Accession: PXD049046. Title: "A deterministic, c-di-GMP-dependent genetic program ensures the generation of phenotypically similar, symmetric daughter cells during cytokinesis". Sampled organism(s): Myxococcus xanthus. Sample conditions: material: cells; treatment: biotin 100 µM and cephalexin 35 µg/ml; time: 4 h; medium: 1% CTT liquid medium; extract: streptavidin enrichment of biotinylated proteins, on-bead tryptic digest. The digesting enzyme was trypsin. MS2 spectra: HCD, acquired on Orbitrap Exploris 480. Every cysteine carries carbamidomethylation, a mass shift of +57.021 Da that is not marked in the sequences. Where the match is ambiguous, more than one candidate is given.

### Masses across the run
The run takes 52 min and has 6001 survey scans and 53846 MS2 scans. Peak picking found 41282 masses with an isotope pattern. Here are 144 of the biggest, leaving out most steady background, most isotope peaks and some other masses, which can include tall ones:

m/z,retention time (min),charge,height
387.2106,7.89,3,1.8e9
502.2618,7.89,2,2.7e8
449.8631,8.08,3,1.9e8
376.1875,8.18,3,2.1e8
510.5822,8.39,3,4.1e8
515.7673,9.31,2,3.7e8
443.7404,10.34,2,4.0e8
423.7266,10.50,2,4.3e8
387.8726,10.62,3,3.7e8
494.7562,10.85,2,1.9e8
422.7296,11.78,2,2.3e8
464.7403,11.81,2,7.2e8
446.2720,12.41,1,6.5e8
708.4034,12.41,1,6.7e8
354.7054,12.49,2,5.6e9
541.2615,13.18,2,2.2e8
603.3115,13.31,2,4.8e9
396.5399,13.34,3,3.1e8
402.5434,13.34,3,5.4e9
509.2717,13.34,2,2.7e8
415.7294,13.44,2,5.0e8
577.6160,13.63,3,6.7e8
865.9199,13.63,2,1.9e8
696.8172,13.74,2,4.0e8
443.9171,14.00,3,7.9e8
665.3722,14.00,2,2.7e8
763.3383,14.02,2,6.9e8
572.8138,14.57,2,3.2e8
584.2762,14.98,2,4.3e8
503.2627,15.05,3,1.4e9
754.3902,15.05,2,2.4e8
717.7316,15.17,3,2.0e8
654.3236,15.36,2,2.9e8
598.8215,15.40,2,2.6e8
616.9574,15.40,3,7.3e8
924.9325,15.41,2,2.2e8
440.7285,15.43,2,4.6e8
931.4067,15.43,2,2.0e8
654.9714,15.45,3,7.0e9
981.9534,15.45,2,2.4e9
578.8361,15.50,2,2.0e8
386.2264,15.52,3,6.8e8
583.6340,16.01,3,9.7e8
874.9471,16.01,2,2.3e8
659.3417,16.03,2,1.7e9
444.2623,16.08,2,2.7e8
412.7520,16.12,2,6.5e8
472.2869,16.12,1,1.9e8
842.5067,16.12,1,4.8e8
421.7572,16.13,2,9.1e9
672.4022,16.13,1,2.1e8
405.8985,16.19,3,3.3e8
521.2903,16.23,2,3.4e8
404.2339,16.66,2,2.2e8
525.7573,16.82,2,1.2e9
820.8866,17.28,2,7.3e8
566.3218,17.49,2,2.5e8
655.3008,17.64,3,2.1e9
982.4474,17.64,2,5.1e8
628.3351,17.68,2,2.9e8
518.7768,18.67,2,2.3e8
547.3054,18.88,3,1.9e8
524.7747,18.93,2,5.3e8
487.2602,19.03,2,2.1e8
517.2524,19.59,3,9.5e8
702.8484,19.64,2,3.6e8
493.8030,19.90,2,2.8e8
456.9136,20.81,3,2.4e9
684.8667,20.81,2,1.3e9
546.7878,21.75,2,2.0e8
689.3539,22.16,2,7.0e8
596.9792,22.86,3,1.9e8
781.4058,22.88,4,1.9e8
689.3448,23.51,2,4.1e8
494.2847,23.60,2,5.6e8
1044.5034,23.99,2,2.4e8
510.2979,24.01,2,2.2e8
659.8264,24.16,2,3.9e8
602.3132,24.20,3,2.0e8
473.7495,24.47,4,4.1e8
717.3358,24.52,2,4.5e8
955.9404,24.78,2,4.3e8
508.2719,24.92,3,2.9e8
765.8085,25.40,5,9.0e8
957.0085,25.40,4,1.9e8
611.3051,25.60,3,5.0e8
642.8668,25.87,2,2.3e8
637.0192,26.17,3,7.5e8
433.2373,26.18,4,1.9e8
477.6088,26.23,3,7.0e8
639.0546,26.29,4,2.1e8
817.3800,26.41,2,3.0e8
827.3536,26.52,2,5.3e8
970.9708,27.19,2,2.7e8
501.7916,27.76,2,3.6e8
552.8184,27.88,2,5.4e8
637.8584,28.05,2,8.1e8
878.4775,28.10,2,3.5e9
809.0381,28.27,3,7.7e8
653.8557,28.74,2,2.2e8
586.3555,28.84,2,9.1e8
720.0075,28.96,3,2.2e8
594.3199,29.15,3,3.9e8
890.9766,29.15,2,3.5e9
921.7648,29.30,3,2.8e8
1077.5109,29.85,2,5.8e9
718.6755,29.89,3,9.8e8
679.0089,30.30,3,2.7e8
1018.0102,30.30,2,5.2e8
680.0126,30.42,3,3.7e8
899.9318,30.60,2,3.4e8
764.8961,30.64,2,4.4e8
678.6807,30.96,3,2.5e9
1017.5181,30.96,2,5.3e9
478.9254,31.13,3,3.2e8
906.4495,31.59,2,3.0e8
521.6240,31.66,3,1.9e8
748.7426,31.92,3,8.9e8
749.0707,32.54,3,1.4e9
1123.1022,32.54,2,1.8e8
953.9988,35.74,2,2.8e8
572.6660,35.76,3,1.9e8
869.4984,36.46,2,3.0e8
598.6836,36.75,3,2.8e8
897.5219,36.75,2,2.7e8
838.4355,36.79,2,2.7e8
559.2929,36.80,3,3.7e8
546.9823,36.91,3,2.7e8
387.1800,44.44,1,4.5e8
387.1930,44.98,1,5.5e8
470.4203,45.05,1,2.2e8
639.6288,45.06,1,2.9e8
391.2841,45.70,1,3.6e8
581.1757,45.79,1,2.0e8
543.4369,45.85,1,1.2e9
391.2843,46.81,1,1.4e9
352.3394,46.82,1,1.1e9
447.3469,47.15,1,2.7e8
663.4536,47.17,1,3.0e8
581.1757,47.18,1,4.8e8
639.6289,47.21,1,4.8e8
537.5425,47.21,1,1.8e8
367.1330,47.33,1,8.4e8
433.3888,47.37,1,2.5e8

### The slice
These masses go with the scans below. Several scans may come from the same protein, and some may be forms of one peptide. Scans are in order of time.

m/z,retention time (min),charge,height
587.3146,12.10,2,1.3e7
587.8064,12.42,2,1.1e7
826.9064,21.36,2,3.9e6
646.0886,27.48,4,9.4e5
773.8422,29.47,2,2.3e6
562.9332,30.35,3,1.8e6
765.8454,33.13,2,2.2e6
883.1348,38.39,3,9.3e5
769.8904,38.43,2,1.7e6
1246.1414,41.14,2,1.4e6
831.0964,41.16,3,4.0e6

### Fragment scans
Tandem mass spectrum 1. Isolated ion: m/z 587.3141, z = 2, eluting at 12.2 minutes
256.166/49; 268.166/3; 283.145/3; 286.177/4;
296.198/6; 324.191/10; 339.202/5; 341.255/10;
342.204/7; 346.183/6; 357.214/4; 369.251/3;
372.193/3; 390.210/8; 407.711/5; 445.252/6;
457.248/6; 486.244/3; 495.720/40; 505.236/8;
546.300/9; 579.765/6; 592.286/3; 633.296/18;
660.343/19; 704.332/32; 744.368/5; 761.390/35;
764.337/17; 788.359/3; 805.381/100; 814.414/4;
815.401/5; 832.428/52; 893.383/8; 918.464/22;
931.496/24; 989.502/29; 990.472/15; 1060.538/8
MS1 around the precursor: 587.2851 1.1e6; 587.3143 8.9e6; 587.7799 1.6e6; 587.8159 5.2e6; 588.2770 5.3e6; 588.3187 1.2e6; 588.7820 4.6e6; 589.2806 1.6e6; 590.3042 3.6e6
Putative peptide: ELVATNTVNGR (prob. 0.99)
Matched peaks: 324.191: b(3)-H2O, 342.204: b(3), 346.183: y(3), 372.193: y(7)-H2O++, 407.711: y(8)-H2O++, 445.252: y(4), 457.248: y(9)-H2O++, 546.300: y(5), 660.343: y(6), 744.368: y(7)-NH3, 761.390: y(7), 814.414: y(8)-H2O, 815.401: y(8)-NH3, 832.428: y(8), 931.496: y(9)

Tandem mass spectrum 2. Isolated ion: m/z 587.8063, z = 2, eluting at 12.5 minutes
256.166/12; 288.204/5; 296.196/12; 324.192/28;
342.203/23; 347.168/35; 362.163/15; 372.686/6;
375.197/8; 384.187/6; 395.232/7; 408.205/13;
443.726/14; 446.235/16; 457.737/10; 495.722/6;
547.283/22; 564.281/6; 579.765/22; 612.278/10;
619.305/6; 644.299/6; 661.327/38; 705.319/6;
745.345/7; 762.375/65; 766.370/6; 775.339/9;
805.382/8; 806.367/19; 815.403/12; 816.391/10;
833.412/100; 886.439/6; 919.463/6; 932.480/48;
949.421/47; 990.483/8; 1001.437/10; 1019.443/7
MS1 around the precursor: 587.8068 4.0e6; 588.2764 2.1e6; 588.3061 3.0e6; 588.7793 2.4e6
Relative to scan 1, this peptide measures about 0.98 Da heavier. Recurring here: that scan's b(3). Shifted by that mass: scan 1's y(3) to 347.168, y(4) to 446.235, y(5) to 547.283, y(6) to 661.327, y(7) to 762.375.
Putative peptide: ELVATNTVN[+0.9840]GR (prob. 0.90)
Matched peaks: 324.192: b(3)-H2O, 342.203: b(3), 347.168: y(3), 372.686: y(7)-H2O++, 395.232: b(4)-H2O, 408.205: y(8)-H2O++, 446.235: y(4), 457.737: y(9)-H2O++, 547.283: y(5), 644.299: y(6)-NH3, 661.327: y(6), 745.345: y(7)-NH3, 762.375: y(7), 815.403: y(8)-H2O, 816.391: y(8)-NH3, 833.412: y(8), 932.480: y(9)

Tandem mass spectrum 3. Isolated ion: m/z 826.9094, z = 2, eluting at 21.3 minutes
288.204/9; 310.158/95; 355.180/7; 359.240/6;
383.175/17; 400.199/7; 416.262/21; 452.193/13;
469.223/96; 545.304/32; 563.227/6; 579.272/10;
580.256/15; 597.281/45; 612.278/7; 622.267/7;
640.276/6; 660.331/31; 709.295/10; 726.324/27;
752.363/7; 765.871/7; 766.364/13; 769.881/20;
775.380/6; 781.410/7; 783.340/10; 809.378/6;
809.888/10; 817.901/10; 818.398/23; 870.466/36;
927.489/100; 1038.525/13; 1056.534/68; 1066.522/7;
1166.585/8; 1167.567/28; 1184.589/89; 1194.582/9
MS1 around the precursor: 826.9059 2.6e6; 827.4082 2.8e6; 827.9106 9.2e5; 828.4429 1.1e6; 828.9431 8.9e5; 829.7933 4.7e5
Putative peptide: NK[+226.0776]QEGPLDEGALR (prob. 0.90)
Matched peaks: 288.204: y(2), 359.240: y(3), 416.262: y(4), 452.193: b(2)-NH3, 469.223: b(2), 545.304: y(5), 579.272: b(3)-H2O, 580.256: b(3)-NH3, 597.281: b(3), 612.278: internal K[+226.0776]QE, 660.331: y(6), 709.295: b(4)-NH3, 726.324: b(4), 769.881: y(12)++, 783.340: b(5), 817.901: prec-H2O++, 818.398: prec-NH3++, 870.466: y(8), 927.489: y(9), 1038.525: y(10)-H2O, 1056.534: y(10), 1166.585: y(11)-H2O, 1167.567: y(11)-NH3, 1184.589: y(11)

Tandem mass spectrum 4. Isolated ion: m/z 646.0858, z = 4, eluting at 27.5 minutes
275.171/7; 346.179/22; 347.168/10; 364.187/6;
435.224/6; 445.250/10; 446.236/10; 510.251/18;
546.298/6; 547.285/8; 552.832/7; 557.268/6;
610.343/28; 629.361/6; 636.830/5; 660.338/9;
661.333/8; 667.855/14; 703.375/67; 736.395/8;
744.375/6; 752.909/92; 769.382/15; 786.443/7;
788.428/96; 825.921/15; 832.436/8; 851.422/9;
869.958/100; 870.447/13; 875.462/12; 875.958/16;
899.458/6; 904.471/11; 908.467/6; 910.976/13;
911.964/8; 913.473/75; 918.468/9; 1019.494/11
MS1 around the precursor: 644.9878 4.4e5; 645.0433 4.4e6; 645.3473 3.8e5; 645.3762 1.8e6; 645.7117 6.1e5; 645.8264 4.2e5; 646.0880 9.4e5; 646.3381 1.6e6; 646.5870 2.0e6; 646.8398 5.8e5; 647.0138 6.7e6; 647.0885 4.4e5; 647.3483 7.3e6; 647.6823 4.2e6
Compared with scan 1, the neutral mass is about 1407.70 Da heavier. The peaks in common include that scan's y(3), y(4), y(5), y(6) and y(8).
Putative peptide: NKQEGPLDEGALRELVATNTVNGR (prob. 0.90)
Matched peaks: 346.179: y(3), 445.250: y(4), 546.298: y(5), 557.268: b(5), 660.338: y(6), 744.375: y(7)-NH3, 769.382: b(14)++, 825.921: b(15)++, 832.436: y(8), 875.462: b(16)++, 875.958: b(16)++ isotope, 899.458: y(17)-NH3++, 910.976: b(17)++, 913.473: y(9)-H2O
Further peaks fit a co-eluting peptide: LSYAVADDRLVFSNIGAK (3+), giving 275.171: y(3), 364.187: b(3), 435.224: b(4), 736.395: y(7)

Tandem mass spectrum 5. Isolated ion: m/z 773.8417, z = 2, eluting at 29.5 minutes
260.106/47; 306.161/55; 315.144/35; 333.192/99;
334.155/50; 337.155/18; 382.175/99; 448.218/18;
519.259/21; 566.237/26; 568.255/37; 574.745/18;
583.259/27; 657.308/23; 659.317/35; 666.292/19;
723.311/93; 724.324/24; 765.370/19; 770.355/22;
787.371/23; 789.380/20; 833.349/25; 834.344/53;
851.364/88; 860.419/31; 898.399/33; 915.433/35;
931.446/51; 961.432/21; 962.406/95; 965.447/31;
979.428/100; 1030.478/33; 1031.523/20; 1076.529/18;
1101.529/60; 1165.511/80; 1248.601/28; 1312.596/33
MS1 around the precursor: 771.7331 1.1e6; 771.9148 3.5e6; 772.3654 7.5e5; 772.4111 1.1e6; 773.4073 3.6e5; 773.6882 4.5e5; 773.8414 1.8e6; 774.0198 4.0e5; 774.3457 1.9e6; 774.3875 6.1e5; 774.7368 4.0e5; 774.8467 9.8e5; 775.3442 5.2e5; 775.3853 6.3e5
Putative peptide: SFFWQQGM[+15.9949]ADWK (prob. 0.99)
Matched peaks: 306.161: internal FW-CO, 315.144: internal WQ, 333.192: y(2), 334.155: internal FW, 382.175: b(3), 448.218: y(3), 519.259: y(4), 568.255: b(4), 574.745: y(9)-NH3++, 583.259: y(9)++, 659.317: y(6)-CH4SO, 666.292: y(5), 723.311: y(6), 787.371: y(7)-CH4SO, 834.344: y(7)-NH3, 851.364: y(7), 915.433: y(8)-CH4SO, 962.406: y(8)-NH3, 979.428: y(8), 1165.511: y(9)

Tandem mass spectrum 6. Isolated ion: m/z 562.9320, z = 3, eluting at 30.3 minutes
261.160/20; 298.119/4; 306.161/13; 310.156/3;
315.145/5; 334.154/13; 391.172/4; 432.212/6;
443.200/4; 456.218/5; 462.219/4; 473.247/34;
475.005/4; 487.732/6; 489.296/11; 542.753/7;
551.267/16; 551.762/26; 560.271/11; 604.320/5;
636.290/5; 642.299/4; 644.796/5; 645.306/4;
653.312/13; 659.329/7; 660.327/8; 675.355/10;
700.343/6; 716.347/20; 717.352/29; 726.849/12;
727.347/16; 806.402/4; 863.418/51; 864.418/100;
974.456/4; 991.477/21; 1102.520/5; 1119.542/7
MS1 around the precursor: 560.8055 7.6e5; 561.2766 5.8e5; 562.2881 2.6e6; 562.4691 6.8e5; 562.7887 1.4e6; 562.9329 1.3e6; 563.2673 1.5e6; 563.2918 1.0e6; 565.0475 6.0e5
Against scan 5, this peptide measures about 140.11 Da heavier. Moved by the same mass, divided by the ion's charge: scan 5's y(5) to 806.402 (y(6) here), y(6) to 863.418 (y(7) here), y(7) to 991.477 (y(8) here), y(8) to 1119.542 (y(9) here), y(9)++ to 653.312 (y(10)++ here).
Putative peptide: SFFWQQGMADWKR (prob. 0.99)
Matched peaks: 306.161: internal FW-CO, 315.145: internal WQ, 334.154: internal FW, 432.212: y(7)++, 443.200: internal WQQ, 487.732: y(8)-NH3++, 489.296: y(3), 551.267: y(9)-H2O++, 551.762: y(9)-NH3++, 560.271: y(9)++, 604.320: y(4), 644.796: y(10)-NH3++, 653.312: y(10)++, 675.355: y(5), 726.849: y(11)++, 727.347: y(11)++ isotope, 806.402: y(6), 863.418: y(7), 974.456: y(8)-NH3, 991.477: y(8), 1102.520: y(9)-NH3, 1119.542: y(9)

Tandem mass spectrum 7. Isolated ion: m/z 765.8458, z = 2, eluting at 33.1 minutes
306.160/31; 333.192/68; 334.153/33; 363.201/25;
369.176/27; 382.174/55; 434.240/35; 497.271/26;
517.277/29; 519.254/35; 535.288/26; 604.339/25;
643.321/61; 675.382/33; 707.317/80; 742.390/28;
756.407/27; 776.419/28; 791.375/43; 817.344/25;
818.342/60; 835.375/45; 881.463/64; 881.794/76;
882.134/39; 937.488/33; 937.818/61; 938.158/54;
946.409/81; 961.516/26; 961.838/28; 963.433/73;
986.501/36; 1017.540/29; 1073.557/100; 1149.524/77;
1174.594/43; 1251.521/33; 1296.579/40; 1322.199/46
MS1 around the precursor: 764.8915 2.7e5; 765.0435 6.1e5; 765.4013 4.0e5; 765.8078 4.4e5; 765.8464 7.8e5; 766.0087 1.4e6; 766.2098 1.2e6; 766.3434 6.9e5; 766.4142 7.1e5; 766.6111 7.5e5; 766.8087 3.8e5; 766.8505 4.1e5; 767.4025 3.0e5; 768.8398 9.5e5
Relative to scan 5, this peptide measures about 15.99 Da lighter. Shared peaks include that scan's b(3), y(2) and y(4). Moved by the same mass: scan 5's y(6) to 707.317, y(7) to 835.375, y(8) to 963.433.
Putative peptide: SFFWQQGMADWK (prob. 0.99)
Matched peaks: 333.192: y(2), 382.174: b(3), 519.254: y(4), 707.317: y(6), 818.342: y(7)-NH3, 835.375: y(7), 946.409: y(8)-NH3, 963.433: y(8), 1296.579: y(10)
Further peaks fit a co-eluting peptide: VAAPPPAATPAAPAPAAEKPVEKPGHQVTSPFVGTFYR (5+), giving 643.321: y(5), 675.382: b(8), 742.390: y(6), 986.501: y(8), 1174.594: y(10)

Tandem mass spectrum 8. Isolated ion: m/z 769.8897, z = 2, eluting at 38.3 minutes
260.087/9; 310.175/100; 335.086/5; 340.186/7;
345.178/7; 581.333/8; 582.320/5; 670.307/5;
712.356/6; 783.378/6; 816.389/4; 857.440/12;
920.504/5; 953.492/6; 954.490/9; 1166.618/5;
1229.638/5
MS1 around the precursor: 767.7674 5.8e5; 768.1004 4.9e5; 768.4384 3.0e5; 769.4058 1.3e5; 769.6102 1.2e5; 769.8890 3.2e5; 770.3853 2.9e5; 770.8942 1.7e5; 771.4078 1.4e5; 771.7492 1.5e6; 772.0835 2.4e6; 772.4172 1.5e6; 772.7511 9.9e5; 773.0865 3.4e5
Putative peptide: GSDIPELAGLFEPPP (prob. 0.90)
Matched peaks: 260.087: b(3), 310.175: y(3), 340.186: internal IPE, 712.356: b(7), 783.378: b(8), 953.492: b(10), 1166.618: y(11)

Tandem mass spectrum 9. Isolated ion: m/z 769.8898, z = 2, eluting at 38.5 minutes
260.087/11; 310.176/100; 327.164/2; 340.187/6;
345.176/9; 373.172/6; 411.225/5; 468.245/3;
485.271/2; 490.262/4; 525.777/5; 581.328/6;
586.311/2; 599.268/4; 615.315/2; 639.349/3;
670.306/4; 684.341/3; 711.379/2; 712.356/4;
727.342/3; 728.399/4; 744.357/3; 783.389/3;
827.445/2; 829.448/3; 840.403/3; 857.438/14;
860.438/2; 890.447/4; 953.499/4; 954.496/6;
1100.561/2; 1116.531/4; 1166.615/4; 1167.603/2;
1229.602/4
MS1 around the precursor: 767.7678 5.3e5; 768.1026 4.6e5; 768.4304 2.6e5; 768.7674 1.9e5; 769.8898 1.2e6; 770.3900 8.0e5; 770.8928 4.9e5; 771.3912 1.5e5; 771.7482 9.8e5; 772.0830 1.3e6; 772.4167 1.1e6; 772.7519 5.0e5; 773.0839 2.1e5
Same precursor as scan 8 and at about the same time. Recurring here: that scan's b(3), b(7), b(8), b(10), y(3) and y(11).
Putative peptide: GSDIPELAGLFEPPP (prob. 0.99)
Matched peaks: 260.087: b(3), 310.176: y(3), 340.187: internal IPE, 345.176: a(4), 373.172: b(4), 411.225: internal PELA, 468.245: internal PELAG, 581.328: internal PELAGL, 599.268: b(6), 712.356: b(7), 783.389: b(8), 827.445: y(8), 840.403: b(9), 953.499: b(10), 1100.561: b(11), 1166.615: y(11), 1229.602: b(12)

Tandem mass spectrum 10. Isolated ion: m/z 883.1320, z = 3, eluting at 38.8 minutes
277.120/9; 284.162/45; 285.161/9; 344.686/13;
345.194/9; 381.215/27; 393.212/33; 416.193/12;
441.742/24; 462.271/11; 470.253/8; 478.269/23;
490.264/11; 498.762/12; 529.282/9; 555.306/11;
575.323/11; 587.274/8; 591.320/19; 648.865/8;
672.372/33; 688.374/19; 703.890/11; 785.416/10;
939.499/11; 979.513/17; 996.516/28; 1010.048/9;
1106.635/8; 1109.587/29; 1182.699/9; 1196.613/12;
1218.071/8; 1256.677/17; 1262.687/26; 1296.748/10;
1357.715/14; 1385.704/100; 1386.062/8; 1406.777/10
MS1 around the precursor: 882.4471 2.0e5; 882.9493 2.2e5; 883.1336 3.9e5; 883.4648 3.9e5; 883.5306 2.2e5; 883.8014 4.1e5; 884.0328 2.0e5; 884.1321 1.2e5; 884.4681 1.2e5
Putative peptide: RGSDIPELAGLFEPPPAVEPPPPPPA (prob. 0.90)
Matched peaks: 277.120: internal FE, 284.162: y(3), 381.215: y(4), 416.193: b(4), 462.271: internal PPPAV, 470.253: b(9)++, 478.269: y(5), 498.762: b(10)++, 529.282: b(5), 555.306: b(11)++, 575.323: y(6), 591.320: internal PPPAVE, 672.372: y(7), 939.499: b(9), 979.513: b(19)-H2O++, 996.516: b(10), 1109.587: b(11), 1256.677: b(12), 1262.687: y(13), 1357.715: a(13), 1385.704: b(13)

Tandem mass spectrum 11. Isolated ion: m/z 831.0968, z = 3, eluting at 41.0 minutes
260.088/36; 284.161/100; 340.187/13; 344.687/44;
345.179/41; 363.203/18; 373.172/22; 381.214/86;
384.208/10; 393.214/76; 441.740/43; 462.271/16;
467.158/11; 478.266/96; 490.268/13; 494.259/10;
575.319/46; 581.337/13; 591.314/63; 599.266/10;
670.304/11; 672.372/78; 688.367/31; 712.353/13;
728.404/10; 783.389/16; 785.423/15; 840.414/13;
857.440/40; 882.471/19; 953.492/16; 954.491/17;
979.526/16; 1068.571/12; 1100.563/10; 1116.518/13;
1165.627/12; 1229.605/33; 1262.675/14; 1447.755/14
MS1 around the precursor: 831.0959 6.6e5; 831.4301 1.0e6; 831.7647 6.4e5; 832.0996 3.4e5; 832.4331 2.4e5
Against scan 10, this peptide measures about 156.11 Da lighter. The peaks in common include scan 10's y(3), y(4), y(5), y(6), y(7) and y(13). Moved by the same mass: that scan's b(4) to 260.088 (b(3) here), b(5) to 373.172 (b(4) here), b(9) to 783.389 (b(8) here), b(10) to 840.414 (b(9) here), b(11) to 953.492 (b(10) here).
Putative peptide: GSDIPELAGLFEPPPAVEPPPPPPA (prob. 0.99)
Matched peaks: 260.088: b(3), 284.161: y(3), 340.187: internal IPE, 345.179: a(4), 363.203: y(4)-H2O, 373.172: b(4), 381.214: y(4), 462.271: internal PPPAV, 478.266: y(5), 494.259: internal PPAVE, 575.319: y(6), 591.314: internal PPPAVE, 599.266: b(6), 672.372: y(7), 712.353: b(7), 783.389: b(8), 840.414: b(9), 882.471: y(9)-H2O, 953.492: b(10), 954.491: b(10) isotope, 1068.571: y(11), 1100.563: b(11), 1165.627: y(12), 1229.605: b(12), 1262.675: y(13)

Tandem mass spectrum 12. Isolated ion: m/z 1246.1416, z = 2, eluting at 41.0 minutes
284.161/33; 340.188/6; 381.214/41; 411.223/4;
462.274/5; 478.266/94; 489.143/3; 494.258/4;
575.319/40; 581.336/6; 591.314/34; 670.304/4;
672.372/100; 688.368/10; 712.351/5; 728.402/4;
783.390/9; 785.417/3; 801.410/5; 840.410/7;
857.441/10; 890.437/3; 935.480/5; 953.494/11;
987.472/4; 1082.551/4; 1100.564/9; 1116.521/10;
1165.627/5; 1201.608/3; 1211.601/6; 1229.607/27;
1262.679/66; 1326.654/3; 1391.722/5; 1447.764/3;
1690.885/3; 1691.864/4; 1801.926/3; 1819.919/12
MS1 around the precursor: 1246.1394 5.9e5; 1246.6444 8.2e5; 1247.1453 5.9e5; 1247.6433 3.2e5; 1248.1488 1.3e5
Same neutral mass as scan 11, at another charge and at about the same time. Shared peaks include that scan's b(12), y(3), y(4), y(5), y(6), y(7), y(12) and y(13).
Putative peptide: GSDIPELAGLFEPPPAVEPPPPPPA (prob. 0.99)
Matched peaks: 284.161: y(3), 340.188: internal IPE, 381.214: y(4), 411.223: internal PELA, 462.274: internal PPPAV, 478.266: y(5), 494.258: internal PPAVE, 575.319: y(6), 591.314: internal PPPAVE, 672.372: y(7), 712.351: b(7), 783.390: b(8), 801.410: y(8), 840.410: b(9), 935.480: b(10)-H2O, 953.494: b(10), 1082.551: b(11)-H2O, 1100.564: b(11), 1165.627: y(12), 1201.608: a(12), 1211.601: b(12)-H2O, 1229.607: b(12), 1262.679: y(13), 1326.654: b(13), 1391.722: y(14), 1690.885: b(17), 1819.919: b(18)

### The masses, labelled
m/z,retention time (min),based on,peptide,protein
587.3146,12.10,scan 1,ELVATNTVNGR,MJ0042 family finger-like domain protein (Q1D0G2)
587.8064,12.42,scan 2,ELVATNTVN[+0.9840]GR,MJ0042 family finger-like domain protein (Q1D0G2)
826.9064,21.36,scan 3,NK[+226.0776]QEGPLDEGALR,MJ0042 family finger-like domain protein (Q1D0G2)
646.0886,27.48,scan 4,NKQEGPLDEGALRELVATNTVNGR,MJ0042 family finger-like domain protein (Q1D0G2)
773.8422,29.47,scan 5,SFFWQQGM[+15.9949]ADWK,MJ0042 family finger-like domain protein (Q1D0G2)
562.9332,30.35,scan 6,SFFWQQGMADWKR,MJ0042 family finger-like domain protein (Q1D0G2)
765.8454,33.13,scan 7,SFFWQQGMADWK,MJ0042 family finger-like domain protein (Q1D0G2)
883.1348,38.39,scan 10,RGSDIPELAGLFEPPPAVEPPPPPPA,MJ0042 family finger-like domain protein (Q1D0G2)
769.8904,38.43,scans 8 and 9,GSDIPELAGLFEPPP,MJ0042 family finger-like domain protein (Q1D0G2)
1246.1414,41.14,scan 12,GSDIPELAGLFEPPPAVEPPPPPPA,MJ0042 family finger-like domain protein (Q1D0G2)
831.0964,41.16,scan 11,GSDIPELAGLFEPPPAVEPPPPPPA,MJ0042 family finger-like domain protein (Q1D0G2)

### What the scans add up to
- Scans 1, 2, 3, 4, 5, 6, 7, 8, 9, 10, 11 and 12: 8 peptides of MJ0042 family finger-like domain protein (MXAN_5723, Q1D0G2). These scans cover residues 121-182 of its 577 residues.